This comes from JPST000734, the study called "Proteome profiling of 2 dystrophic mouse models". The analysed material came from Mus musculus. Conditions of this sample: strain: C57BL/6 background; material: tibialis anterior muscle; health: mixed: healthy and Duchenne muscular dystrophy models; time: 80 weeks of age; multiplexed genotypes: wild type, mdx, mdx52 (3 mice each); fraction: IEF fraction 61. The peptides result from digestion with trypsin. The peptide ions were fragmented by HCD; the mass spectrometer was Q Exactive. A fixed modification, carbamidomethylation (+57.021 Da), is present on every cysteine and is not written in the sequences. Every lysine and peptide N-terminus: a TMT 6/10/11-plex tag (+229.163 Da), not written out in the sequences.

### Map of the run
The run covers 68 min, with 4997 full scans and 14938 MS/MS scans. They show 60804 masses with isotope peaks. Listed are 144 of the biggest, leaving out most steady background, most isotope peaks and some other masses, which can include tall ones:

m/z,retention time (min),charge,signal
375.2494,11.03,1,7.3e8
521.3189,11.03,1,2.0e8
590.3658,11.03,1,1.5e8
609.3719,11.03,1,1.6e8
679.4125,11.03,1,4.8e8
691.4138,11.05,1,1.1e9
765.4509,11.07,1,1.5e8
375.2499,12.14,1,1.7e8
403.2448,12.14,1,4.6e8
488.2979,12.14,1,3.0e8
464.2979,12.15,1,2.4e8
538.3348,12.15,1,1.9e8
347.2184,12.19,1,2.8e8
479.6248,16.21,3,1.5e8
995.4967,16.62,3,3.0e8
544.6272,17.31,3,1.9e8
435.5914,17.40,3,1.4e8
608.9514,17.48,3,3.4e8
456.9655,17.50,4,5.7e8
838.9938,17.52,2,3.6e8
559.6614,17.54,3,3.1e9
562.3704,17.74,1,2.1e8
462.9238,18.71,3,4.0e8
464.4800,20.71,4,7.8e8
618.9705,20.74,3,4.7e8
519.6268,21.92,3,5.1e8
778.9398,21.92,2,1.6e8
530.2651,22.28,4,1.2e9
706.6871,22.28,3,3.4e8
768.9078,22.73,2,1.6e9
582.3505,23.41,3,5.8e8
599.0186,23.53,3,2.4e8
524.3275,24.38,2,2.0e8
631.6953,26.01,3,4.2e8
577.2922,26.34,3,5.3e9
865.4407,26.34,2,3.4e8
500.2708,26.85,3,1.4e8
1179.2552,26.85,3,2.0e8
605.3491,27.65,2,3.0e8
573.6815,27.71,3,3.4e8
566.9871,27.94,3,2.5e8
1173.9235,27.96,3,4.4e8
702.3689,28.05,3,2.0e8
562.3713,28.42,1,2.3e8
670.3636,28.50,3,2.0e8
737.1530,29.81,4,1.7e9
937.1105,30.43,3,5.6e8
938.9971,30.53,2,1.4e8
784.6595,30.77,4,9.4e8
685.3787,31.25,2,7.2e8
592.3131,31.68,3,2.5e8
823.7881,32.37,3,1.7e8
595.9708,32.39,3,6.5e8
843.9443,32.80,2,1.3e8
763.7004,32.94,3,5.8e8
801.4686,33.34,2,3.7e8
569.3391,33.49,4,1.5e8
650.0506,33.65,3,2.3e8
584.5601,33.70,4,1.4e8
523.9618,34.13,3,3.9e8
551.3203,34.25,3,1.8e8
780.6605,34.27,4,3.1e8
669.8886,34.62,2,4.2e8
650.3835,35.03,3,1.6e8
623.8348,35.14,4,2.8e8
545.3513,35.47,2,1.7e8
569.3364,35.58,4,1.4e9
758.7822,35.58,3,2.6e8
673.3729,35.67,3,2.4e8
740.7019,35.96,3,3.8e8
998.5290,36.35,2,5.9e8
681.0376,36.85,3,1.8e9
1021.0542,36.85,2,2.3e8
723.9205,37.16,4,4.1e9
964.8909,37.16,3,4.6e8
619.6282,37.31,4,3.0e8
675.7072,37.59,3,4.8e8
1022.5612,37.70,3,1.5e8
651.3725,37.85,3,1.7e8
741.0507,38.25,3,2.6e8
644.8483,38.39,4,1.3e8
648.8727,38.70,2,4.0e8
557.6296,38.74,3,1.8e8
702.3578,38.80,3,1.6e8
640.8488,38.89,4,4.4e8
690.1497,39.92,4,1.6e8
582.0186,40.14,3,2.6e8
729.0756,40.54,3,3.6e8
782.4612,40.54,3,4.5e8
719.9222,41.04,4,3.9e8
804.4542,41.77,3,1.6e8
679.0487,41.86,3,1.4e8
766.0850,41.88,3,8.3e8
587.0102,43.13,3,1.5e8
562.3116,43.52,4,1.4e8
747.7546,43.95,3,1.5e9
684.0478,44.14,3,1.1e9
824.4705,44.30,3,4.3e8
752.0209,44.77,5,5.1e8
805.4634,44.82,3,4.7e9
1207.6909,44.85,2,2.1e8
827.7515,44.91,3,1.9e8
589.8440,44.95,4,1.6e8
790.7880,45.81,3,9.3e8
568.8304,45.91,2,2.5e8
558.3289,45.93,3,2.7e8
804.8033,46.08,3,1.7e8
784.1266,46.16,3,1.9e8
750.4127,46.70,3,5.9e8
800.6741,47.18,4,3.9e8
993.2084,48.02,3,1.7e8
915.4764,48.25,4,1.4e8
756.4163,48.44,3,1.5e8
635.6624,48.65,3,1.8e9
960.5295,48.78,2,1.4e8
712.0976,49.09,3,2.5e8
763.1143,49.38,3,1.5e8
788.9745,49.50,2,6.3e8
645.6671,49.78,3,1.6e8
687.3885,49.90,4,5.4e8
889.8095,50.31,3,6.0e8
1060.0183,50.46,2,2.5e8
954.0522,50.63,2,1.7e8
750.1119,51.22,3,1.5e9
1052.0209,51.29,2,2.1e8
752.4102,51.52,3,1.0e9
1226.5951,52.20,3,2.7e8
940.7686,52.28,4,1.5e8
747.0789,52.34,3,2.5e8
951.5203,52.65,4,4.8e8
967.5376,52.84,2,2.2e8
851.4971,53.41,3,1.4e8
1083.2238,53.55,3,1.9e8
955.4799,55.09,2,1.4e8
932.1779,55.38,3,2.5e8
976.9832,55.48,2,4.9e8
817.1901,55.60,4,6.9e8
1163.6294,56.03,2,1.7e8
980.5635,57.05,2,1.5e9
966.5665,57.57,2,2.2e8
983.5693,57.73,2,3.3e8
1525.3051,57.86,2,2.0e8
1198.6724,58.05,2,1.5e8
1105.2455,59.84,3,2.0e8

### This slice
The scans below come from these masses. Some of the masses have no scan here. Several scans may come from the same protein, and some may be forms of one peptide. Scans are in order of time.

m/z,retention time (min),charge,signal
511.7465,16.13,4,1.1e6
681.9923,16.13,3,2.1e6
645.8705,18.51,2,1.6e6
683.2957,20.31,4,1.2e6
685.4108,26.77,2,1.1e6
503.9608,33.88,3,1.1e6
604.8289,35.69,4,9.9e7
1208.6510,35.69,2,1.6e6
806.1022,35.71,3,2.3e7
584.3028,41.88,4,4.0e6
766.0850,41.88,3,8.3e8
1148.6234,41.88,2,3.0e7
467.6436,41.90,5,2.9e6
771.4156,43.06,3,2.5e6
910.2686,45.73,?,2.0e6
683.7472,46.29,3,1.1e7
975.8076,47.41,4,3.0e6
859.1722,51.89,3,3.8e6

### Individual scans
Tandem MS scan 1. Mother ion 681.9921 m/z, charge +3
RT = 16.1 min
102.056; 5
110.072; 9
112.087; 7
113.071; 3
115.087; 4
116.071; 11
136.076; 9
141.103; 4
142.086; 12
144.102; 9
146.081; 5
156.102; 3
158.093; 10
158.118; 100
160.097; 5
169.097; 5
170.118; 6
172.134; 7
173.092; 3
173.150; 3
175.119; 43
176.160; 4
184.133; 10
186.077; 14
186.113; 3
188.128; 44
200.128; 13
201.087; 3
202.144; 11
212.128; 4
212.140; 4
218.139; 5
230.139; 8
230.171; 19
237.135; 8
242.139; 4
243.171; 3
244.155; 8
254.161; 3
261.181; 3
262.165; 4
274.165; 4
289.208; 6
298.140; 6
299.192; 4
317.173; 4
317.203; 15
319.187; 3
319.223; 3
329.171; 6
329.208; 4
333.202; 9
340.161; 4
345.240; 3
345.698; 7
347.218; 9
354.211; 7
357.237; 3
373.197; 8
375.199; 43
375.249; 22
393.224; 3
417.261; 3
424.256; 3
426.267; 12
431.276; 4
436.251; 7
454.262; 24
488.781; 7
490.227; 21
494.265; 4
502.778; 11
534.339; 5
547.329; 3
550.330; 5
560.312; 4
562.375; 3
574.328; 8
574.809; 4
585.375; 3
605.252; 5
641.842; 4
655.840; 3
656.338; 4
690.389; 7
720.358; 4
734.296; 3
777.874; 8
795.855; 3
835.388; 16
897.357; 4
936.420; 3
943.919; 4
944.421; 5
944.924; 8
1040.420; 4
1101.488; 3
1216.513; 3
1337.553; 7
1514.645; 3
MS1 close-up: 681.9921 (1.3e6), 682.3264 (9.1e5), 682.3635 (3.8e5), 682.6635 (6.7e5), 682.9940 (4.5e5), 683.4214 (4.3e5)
Annotation:
- 102.056: E immonium
- 110.072: H immonium
- 112.087: R-NH3 immonium
- 136.076: Y immonium
- 158.093: y1-NH3+
- 175.119: y1+
- 230.171: tag ion
- 289.208: a1+
- 298.140: int. PAE
- 317.203: b1+
- 345.698: b4-NH3++
- 354.211: b4++
- 375.199: y3+
- 426.267: a2+
- 436.251: b2-H2O+
- 454.262: b2+
- 490.227: y4+
- 494.265: b7-NH3++
- 502.778: b7++
- 605.252: y5+
- 655.840: b9++
- 656.338: b9++ iso1
- 690.389: b4-NH3+
- 720.358: b10++
- 734.296: y6+
- 777.874: b11++
- 795.855: y13++
- 835.388: b12++
- 897.357: y7+
- 1040.420: y8+
- 1337.553: y11+
Peptide matches: {"SHPRPAEE(+14.02)YEDDAER": "90%"}
From: Titin (Ttn, A2ASS6)

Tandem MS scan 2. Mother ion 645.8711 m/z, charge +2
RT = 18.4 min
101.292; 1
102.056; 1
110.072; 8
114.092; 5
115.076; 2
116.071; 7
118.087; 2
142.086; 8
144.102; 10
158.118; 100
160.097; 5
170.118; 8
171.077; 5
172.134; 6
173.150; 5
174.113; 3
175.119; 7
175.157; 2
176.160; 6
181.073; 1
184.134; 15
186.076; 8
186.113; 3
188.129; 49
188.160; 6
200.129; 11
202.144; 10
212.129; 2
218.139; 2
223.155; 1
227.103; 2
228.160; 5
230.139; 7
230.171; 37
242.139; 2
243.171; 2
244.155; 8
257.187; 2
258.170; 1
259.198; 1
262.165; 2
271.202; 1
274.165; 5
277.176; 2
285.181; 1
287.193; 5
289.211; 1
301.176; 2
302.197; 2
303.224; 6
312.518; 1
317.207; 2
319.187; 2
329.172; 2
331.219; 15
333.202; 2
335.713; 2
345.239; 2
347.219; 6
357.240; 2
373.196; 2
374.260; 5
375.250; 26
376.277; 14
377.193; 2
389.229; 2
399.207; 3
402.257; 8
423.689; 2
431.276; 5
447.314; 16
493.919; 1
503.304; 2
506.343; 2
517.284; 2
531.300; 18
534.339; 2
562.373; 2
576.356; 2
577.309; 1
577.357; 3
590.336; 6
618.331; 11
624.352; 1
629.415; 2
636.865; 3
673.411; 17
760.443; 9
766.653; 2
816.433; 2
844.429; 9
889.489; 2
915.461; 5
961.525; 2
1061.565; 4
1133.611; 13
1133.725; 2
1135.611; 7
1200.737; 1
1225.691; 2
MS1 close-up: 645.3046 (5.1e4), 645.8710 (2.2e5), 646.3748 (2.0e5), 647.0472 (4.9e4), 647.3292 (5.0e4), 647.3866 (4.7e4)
Annotation:
- 102.056: E immonium
- 230.171: tag ion
- 303.224: a1+
- 331.219: b1+
- 374.260: a2+
- 376.277: y1+
- 402.257: b2+
- 447.314: y2+
- 503.304: a3+
- 531.300: b3+
- 576.356: y3+
- 590.336: a4+
- 618.331: b4+
- 636.865: parent-H2O++
- 673.411: y4+
- 760.443: y5+
- 816.433: a6+
- 844.429: b6+
- 889.489: y6+
- 915.461: b7+
Peptide matches: {"TAESPEAK": "99%"}
From: Titin (Ttn, A2ASS6)

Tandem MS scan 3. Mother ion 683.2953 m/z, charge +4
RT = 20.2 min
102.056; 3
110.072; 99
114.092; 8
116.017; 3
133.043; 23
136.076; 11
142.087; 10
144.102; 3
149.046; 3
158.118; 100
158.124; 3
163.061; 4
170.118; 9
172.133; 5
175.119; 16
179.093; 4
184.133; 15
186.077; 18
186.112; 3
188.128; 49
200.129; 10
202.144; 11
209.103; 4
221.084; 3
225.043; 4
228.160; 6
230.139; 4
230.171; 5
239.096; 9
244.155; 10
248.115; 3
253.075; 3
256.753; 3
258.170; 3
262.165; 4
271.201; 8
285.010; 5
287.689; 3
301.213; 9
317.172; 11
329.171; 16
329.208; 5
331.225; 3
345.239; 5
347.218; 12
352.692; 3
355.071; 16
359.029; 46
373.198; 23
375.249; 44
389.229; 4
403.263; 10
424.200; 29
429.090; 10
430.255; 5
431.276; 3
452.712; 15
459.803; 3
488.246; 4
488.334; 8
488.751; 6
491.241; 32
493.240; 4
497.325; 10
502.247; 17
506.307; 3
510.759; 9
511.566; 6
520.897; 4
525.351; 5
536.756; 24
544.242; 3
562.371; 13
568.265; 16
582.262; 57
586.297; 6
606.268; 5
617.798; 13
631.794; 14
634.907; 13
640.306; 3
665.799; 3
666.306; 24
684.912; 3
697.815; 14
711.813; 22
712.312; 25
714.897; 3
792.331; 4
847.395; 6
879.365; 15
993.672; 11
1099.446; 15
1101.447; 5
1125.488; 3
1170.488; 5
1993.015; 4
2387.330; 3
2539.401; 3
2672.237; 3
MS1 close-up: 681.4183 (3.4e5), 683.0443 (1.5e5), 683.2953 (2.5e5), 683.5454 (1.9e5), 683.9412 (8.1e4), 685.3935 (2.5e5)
Annotation:
- 102.056: E immonium
- 110.072: H immonium
- 133.043: C(cam) immonium
- 136.076: Y immonium
- 175.119: y1+
- 230.171: tag ion
- 424.200: b5++
- 452.712: b6++
- 491.241: y4+
- 493.240: b7-H2O++
- 502.247: b7++
- 544.242: b12+++
- 582.262: b8++
- 586.297: b3-NH3+
- 606.268: y5+
- 631.794: b9++
- 711.813: b10++
- 712.312: b10++ iso1
- 792.331: y7+
- 847.395: b5+
- 879.365: y8+
- 1099.446: y10+
- 1170.488: y11+
Peptide matches: {"GRCEDGVCVCHAGYSGEDCGVR via the M+1 peak": "99%"}
From: Tenascin XB (Tnxb, A0A5F8MPH8)

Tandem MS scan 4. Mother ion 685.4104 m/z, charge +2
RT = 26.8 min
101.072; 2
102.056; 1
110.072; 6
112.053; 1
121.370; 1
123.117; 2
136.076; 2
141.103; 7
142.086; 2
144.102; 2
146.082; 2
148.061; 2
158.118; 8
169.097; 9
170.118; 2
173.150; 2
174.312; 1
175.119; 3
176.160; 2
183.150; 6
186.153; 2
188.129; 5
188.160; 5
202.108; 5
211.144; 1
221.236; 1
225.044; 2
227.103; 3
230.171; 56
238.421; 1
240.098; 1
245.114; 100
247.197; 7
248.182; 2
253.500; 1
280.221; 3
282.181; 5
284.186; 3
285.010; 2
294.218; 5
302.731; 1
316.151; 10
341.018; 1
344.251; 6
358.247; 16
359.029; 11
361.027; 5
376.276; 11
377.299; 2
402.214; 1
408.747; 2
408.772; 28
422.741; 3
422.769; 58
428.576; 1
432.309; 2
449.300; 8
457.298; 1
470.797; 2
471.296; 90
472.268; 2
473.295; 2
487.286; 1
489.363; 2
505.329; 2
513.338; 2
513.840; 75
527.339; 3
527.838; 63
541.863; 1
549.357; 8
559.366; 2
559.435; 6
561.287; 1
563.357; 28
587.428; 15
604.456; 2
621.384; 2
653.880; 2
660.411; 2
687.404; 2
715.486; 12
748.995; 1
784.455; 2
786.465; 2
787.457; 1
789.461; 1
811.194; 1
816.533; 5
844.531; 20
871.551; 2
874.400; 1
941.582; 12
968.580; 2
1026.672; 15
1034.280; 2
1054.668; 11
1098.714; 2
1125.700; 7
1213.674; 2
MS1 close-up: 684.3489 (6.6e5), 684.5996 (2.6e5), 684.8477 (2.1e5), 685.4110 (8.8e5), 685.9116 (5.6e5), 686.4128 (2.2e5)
Annotation:
- 101.072: Q immonium
- 102.056: E immonium
- 141.103: int. AP-CO
- 148.061: y1+
- 169.097: int. AP
- 183.150: int. PI-CO
- 211.144: int. PI
- 227.103: y2-H2O+
- 230.171: tag ion
- 245.114: y2+
- 282.181: int. PIA
- 316.151: y3+
- 471.296: b4++
- 527.838: b5++
- 559.435: a1+
- 563.357: b6++
- 587.428: b1+
- 715.486: b2+
- 816.533: a3+
- 844.531: b3+
- 941.582: b4+
- 1026.672: a5+
- 1054.668: b5+
- 1125.700: b6+
Peptide matches: {"KQEPIAPE": "99%"}
From: Titin (Ttn, A2ASS6)

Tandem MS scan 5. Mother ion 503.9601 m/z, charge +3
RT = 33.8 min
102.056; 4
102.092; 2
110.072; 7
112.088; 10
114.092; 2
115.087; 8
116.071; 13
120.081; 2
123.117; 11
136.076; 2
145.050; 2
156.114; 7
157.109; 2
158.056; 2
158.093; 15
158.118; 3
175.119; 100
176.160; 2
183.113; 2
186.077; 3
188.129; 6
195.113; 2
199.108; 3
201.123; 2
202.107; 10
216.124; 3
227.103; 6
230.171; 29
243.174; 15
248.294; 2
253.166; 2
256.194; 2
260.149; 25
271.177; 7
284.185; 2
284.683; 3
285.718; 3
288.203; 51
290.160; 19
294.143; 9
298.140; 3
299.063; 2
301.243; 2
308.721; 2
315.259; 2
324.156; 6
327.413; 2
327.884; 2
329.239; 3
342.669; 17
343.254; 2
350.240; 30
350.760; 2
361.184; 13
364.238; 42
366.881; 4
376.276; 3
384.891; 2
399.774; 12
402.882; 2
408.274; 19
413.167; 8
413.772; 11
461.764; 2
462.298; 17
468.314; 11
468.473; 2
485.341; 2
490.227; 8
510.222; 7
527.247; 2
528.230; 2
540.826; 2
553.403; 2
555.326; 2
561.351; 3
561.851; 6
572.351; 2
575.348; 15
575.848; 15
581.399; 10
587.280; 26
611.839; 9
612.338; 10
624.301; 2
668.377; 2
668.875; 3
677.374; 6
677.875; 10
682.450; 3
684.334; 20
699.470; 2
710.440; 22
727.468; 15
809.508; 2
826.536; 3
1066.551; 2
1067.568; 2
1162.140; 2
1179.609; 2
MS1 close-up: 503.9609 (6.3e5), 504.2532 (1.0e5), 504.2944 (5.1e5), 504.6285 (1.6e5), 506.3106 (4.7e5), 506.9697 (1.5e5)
Annotation:
- 102.056: E immonium
- 112.088: R-NH3 immonium
- 157.109: y1-H2O+
- 158.093: y1-NH3+
- 175.119: y1+
- 195.113: int. PP
- 199.108: int. PE-CO
- 227.103: int. PE
- 230.171: tag ion
- 243.174: b2++
- 294.143: y5++
- 298.140: int. PEA
- 301.243: a1+
- 324.156: int. PPE
- 329.239: b1+
- 342.669: y6++
- 361.184: y3+
- 364.238: b4++
- 413.167: int. PEAD
- 413.772: b5++
- 462.298: b6++
- 468.314: b2-NH3+
- 485.341: b2+
- 490.227: y4+
- 510.222: int. PPEAD
- 575.348: b8++
- 575.848: b8++ iso1
- 581.399: b3-NH3+
- 587.280: y5+
- 668.377: b10++
- 668.875: b10++ iso1
- 684.334: y6+
- 699.470: a4+
- 710.440: b4-NH3+
- 727.468: b4+
- 809.508: b5-NH3+
- 826.536: b5+
Peptide matches: {"VRLEVPPEADR": "99%"}
From: Tenascin XB (Tnxb, A0A5F8MPH8)

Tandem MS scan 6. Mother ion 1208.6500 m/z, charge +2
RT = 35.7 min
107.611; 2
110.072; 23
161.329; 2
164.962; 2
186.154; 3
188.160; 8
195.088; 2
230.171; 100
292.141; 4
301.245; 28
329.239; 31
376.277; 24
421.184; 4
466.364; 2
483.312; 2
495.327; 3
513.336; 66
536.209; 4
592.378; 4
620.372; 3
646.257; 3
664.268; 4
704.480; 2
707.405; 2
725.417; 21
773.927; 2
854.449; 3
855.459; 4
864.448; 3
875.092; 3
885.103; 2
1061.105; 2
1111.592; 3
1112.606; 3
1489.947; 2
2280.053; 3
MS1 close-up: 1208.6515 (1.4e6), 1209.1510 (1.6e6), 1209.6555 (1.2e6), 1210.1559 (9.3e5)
Annotation:
- 110.072: H immonium
- 195.088: int. GH
- 230.171: tag ion
- 292.141: int. PGH
- 301.245: a1+
- 329.239: b1+
- 376.277: y1+
- 421.184: int. PGHE
- 483.312: b3+
- 495.327: y2-H2O+
- 513.336: y2+
- 536.209: int. PGHED
- 592.378: a4+
- 620.372: b4+
- 664.268: int. PGHEDQ
- 707.405: y4-H2O+
- 725.417: y4+
- 854.449: y5+
- 864.448: b6+
- 1111.592: y8+
Peptide matches: {"VPGHEDQVTISGLEPDHK": "99%"}
From: Tenascin XB (Tnxb, A0A5F8MPH8)

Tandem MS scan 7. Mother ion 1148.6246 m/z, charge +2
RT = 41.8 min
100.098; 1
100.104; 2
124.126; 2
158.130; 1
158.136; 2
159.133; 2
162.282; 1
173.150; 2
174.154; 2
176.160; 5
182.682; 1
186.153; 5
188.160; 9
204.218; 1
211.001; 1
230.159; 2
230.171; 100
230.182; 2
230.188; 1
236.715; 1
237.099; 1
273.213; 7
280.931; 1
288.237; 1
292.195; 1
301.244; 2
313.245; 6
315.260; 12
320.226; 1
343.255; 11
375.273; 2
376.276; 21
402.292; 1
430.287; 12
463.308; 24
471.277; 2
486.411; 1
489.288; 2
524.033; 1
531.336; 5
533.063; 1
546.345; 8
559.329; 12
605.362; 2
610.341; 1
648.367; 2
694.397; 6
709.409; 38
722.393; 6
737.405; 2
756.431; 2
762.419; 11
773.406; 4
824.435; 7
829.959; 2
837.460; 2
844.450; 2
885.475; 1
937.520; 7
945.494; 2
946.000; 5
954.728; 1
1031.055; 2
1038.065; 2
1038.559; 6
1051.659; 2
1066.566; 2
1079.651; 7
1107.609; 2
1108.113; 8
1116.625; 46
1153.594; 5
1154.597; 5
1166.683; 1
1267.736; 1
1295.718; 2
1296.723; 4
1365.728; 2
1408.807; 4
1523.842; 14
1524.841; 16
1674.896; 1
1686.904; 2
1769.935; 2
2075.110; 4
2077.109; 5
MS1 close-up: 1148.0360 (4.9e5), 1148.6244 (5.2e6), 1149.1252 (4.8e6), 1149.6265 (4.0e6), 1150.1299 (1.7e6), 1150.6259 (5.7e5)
Annotation:
- 230.171: tag ion
- 315.260: a1+
- 343.255: b1+
- 376.276: y1+
- 402.292: a2+
- 430.287: b2+
- 463.308: y2+
- 531.336: a3+
- 546.345: y3-CH4SO+
- 559.329: b3+
- 610.341: y3+
- 648.367: b7++
- 694.397: a4+
- 709.409: y4-CH4SO+
- 722.393: b4+
- 737.405: int. SEYK
- 762.419: b9++
- 773.406: y4+
- 824.435: y5-CH4SO+
- 937.520: y6-CH4SO+
- 1051.659: a5+
- 1066.566: y7-CH4SO+
- 1079.651: b5+
- 1116.625: parent-CH4SO++
- 1153.594: y8-CH4SO+
- 1154.597: y8-CH4SO+ iso1
- 1166.683: b6+
- 1267.736: a7+
- 1295.718: b7+
- 1408.807: b8+
- 1523.842: b9+
- 1524.841: b9+ iso1
- 1686.904: b10+
- 1769.935: b11-CH4SO+
Peptide matches: {"LSEYKSELDYM(+15.99)SK": "99%"}
From: Titin (Ttn, A2ASS6)

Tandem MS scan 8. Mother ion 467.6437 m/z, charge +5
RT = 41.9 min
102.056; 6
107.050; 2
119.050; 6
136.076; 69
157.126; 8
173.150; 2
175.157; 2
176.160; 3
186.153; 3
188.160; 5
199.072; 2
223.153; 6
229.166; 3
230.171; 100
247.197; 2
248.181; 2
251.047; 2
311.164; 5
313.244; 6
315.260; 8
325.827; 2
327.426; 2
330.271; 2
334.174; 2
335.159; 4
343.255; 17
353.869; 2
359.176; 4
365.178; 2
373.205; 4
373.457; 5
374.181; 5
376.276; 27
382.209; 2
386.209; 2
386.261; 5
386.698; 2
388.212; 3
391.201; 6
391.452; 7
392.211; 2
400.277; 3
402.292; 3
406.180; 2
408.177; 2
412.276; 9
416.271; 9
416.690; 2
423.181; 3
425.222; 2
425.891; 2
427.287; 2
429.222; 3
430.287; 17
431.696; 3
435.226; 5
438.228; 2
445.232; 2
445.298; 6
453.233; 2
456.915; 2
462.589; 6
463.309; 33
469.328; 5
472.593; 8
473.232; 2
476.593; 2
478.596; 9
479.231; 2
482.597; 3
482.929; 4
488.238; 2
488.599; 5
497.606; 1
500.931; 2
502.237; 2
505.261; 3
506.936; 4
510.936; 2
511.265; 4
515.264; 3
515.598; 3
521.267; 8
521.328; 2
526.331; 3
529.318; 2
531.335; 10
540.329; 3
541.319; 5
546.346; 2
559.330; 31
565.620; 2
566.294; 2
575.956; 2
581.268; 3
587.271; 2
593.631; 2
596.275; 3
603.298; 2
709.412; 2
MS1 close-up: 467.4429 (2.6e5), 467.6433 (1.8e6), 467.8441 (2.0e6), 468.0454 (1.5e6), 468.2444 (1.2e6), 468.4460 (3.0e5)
Relative to scan 7, the neutral mass is about 37.95 Da heavier. Shared peaks include that scan's b1+, b2+, b3+, y1+ and y2+.
Annotation:
- 102.056: E immonium
- 136.076: Y immonium
- 223.153: y2-H2O++
- 230.171: tag ion
- 315.260: a1+
- 343.255: b1+
- 376.276: y1+
- 402.292: a2+
- 412.276: b2-H2O+
- 430.287: b2+
- 445.298: y2-H2O+
- 463.309: y2+
- 531.335: a3+
- 540.329: b5++
- 541.319: b3-H2O+
- 546.346: y3-CH4SO+
- 559.330: b3+
- 709.412: y4-CH4SO+
Peptide matches: {"LSEYKSELDYM(+15.99)SK with a calcium ion in place of two protons (+37.947 Da); the site is not settled": "90%"}
From: Titin (Ttn, A2ASS6)

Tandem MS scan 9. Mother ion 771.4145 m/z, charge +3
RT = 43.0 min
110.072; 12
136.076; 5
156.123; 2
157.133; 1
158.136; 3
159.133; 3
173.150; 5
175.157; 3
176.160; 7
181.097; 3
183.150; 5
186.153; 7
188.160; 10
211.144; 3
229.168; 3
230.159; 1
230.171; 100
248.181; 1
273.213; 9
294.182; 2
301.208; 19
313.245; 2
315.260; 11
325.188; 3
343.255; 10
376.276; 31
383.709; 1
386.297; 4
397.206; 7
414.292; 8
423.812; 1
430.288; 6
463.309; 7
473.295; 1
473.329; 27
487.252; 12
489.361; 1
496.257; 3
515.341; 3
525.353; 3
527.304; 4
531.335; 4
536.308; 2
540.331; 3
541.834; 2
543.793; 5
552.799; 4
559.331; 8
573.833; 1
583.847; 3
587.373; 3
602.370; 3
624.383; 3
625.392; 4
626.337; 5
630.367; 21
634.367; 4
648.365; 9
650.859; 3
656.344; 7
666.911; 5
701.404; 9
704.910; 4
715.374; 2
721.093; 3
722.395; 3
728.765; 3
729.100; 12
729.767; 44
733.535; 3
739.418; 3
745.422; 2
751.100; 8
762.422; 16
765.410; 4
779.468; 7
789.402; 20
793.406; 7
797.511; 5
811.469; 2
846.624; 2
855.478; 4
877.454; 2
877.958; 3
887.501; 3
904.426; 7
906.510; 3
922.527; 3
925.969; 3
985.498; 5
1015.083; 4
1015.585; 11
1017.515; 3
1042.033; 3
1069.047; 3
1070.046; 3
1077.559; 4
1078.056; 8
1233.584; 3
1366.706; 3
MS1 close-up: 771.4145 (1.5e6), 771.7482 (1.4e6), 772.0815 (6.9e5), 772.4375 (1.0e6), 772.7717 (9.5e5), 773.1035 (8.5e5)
Relative to scan 7, this peptide measures about 15.99 Da heavier. Shared peaks include that scan's b1+, b2+, b3+, b4+, b7++, b9++, y1+ and y2+. Moved by the same mass: scan 7's y3+ to 626.337, y4+ to 789.402.
Annotation:
- 136.076: Y immonium
- 230.171: tag ion
- 315.260: a1+
- 343.255: b1+
- 376.276: y1+
- 430.288: b2+
- 463.309: y2+
- 531.335: a3+
- 540.331: b5++
- 559.331: b3+
- 583.847: b6++
- 626.337: y3+
- 648.365: b7++
- 704.910: b8++
- 722.395: b4+
- 762.422: b9++
- 765.410: parent-H2O+++
- 789.402: y4+
- 877.454: y10++
- 877.958: y10++ iso1
- 904.426: y5+
- 985.498: y12++
- 1017.515: y6+
- 1233.584: y8+
Peptide matches: {"LSEYKSELDYM(+31.99)SK": "90%"}
From: Titin (Ttn, A2ASS6)

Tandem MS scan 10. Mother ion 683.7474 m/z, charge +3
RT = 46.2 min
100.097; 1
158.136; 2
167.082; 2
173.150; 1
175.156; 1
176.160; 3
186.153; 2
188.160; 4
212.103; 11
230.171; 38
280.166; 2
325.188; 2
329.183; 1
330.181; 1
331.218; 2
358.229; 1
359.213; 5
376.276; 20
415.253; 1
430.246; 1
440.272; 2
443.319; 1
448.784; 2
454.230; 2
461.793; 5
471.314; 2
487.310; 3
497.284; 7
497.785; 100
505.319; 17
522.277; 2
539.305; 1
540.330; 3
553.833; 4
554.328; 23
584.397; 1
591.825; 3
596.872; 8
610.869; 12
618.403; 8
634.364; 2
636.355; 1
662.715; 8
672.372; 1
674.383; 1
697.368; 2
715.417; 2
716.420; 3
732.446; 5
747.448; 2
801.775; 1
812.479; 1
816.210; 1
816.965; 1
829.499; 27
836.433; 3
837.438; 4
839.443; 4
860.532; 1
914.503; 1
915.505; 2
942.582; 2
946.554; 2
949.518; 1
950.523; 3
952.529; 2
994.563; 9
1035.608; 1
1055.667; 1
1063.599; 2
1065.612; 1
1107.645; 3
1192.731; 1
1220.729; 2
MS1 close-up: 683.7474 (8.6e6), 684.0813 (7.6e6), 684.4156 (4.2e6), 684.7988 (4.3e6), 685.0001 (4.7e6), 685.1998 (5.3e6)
Annotation:
- 212.103: int. PN
- 230.171: tag ion
- 325.188: int. IPN
- 331.218: a1+
- 359.213: b1+
- 376.276: y1+
- 415.253: y5++
- 440.272: b3++
- 454.230: int. PNIE
- 487.310: y2-H2O+
- 497.785: b4++
- 505.319: y2+
- 522.277: b2+
- 554.328: b5++
- 610.869: b6++
- 618.403: y3+
- 636.355: int. YKD
- 715.417: y4-NH3+
- 716.420: b8++
- 732.446: y4+
- 812.479: y5-NH3+
- 829.499: y5+
- 942.582: y6+
- 994.563: b4+
- 1055.667: y7+
- 1107.645: b5+
- 1192.731: a6+
- 1220.729: b6+
Peptide matches: {"EYKDIIPNIEK": "99%"}
From: Small ribosomal subunit protein uS15m (Mrps15, Q9DC71)

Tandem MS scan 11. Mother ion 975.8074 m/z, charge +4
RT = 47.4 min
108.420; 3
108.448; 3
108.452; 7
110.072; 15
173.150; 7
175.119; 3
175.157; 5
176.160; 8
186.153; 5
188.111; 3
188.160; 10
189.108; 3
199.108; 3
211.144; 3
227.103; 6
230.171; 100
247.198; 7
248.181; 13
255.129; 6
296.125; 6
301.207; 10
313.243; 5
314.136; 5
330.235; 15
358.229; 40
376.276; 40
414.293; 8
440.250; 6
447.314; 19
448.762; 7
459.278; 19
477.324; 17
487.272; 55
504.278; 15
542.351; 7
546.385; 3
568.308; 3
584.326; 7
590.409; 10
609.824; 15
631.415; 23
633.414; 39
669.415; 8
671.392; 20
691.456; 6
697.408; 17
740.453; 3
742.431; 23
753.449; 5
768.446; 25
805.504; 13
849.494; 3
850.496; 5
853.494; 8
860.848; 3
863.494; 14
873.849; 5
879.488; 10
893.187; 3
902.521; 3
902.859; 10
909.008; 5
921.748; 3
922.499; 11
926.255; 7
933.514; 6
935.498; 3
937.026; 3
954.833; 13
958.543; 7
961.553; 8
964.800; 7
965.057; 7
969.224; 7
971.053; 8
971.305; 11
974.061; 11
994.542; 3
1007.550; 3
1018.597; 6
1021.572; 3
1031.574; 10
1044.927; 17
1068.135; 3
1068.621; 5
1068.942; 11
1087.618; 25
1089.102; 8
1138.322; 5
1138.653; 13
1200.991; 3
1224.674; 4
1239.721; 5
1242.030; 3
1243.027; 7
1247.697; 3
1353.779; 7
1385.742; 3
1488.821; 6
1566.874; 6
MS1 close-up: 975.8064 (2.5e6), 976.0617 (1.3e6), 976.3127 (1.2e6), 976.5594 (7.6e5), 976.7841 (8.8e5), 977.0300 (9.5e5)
Annotation:
- 230.171: tag ion
- 296.125: int. PES-H2O
- 314.136: int. PES
- 330.235: a1+
- 358.229: b1+
- 376.276: y1+
- 447.314: y2+
- 459.278: a2+
- 487.272: b2+
- 542.351: int. SKP
- 546.385: y3+
- 584.326: b3+
- 633.414: y4+
- 669.415: a4+
- 697.408: b4+
- 740.453: a5+
- 768.446: b5+
- 863.494: b12++
- 902.521: y22+++
- 902.859: y22+++ iso1
- 922.499: y7+
- 961.553: b14++
- 969.224: y24+++
- 971.053: parent-H2O++++
- 971.305: parent-NH3++++
- 994.542: b7+
- 1021.572: y8+
- 1087.618: y19++
- 1138.322: y29+++
- 1138.653: y29+++ iso1
Peptide matches: {"QEPIAPESISSKPVIVTGLRDTTVSSDSVAK via the M+1 peak": "99%"}
From: Titin (Ttn, A2ASS6)

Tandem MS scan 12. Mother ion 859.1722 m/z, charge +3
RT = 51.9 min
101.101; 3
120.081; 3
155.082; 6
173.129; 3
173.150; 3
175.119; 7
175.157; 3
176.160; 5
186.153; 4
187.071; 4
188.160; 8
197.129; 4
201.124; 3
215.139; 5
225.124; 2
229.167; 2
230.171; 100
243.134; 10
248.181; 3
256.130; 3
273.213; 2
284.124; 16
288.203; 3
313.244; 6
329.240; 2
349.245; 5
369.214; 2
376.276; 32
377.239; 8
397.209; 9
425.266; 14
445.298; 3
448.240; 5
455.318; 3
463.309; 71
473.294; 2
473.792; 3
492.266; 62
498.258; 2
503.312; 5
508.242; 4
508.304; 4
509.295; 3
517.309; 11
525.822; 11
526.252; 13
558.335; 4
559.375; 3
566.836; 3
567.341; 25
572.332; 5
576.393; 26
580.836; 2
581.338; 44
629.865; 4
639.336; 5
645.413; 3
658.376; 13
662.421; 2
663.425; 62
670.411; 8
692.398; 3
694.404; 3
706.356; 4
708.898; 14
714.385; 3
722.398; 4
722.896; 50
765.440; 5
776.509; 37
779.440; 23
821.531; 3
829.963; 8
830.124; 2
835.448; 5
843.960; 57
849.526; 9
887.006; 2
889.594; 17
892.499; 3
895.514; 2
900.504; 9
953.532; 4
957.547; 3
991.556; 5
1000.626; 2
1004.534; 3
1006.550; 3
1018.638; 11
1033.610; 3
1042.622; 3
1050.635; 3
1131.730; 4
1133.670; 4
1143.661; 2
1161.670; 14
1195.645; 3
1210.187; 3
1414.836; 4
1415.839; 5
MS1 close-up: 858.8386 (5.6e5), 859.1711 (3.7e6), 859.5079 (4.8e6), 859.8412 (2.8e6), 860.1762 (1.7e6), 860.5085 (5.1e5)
Annotation:
- 120.081: F immonium
- 155.082: int. PG
- 173.129: int. LS-CO
- 187.071: int. GE
- 201.124: int. LS
- 215.139: int. EL-CO
- 225.124: int. EL-H2O
- 230.171: tag ion
- 243.134: int. EL
- 284.124: int. PGE
- 349.245: a1+
- 376.276: y1+
- 377.239: b1+
- 397.209: int. PGEL
- 425.266: b3++
- 445.298: y6++
- 455.318: int. KP
- 463.309: y2+
- 473.294: int. DK
- 473.792: b4++
- 492.266: b2+
- 508.304: b5-H2O++
- 517.309: b5++
- 526.252: int. PGELE
- 572.332: b6-H2O++
- 576.393: y3+
- 581.338: b6++
- 629.865: b7++
- 639.336: int. PGELEI
- 645.413: y4-H2O+
- 658.376: b8++
- 663.425: y4+
- 670.411: int. KPSQ
- 714.385: b9-NH3++
- 722.896: b9++
- 776.509: y5+
- 779.440: b10++
- 821.531: a3+
- 835.448: b11-NH3++
- 843.960: b11++
- 849.526: b3+
- 889.594: y6+
- 900.504: b12++
- 991.556: b14-H2O++
- 1000.626: y7-H2O+
- 1018.638: y7+
- 1033.610: b5+
- 1042.622: y15++
- 1131.730: y8+
- 1133.670: a6+
- 1143.661: b6-H2O+
- 1161.670: b6+
- 1414.836: y11+
- 1415.839: y11+ iso1
Peptide matches: {"FDKPSQPGELEILSISK": "99%"}
From: Titin (Ttn, A2ASS6)

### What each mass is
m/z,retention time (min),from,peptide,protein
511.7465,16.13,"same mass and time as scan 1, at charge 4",SHPRPAEE(+14.02)YEDDAER,Ttn
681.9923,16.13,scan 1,SHPRPAEE(+14.02)YEDDAER,Ttn
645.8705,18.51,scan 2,TAESPEAK,Ttn
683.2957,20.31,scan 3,GRCEDGVCVCHAGYSGEDCGVR via the M+1 peak,Tnxb
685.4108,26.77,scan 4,KQEPIAPE,Ttn
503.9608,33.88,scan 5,VRLEVPPEADR,Tnxb
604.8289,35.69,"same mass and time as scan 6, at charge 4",VPGHEDQVTISGLEPDHK,Tnxb
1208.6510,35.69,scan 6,VPGHEDQVTISGLEPDHK,Tnxb
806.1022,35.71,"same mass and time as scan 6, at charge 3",VPGHEDQVTISGLEPDHK,Tnxb
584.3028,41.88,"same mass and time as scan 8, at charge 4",LSEYKSELDYM(+15.99)SK + a calcium ion in place of two protons (+37.947 Da) (site open),Ttn
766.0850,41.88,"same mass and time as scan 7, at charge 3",LSEYKSELDYM(+15.99)SK,Ttn
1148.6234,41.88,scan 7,LSEYKSELDYM(+15.99)SK,Ttn
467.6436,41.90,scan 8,LSEYKSELDYM(+15.99)SK + a calcium ion in place of two protons (+37.947 Da) (site open),Ttn
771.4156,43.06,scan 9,LSEYKSELDYM(+31.99)SK,Ttn
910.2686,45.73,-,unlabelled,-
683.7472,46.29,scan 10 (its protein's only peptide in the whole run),EYKDIIPNIEK,Mrps15 (rests on one peptide)
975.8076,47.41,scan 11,QEPIAPESISSKPVIVTGLRDTTVSSDSVAK via the M+1 peak,Ttn
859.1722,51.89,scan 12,FDKPSQPGELEILSISK,Ttn

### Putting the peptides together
- Scans 1, 2, 4, 7, 8, 9, 11 and 12: 6 peptides of Titin (Ttn, A2ASS6). These scans cover residues 32217-32233, 34004-34016, 34081-34095 and 34620-34659 of its 35213 residues.
- Scans 3, 5 and 6: 3 peptides of Tenascin XB (Tnxb, A0A5F8MPH8). These scans cover residues 430-451, 869-879 and 1641-1658 of its 4356 residues.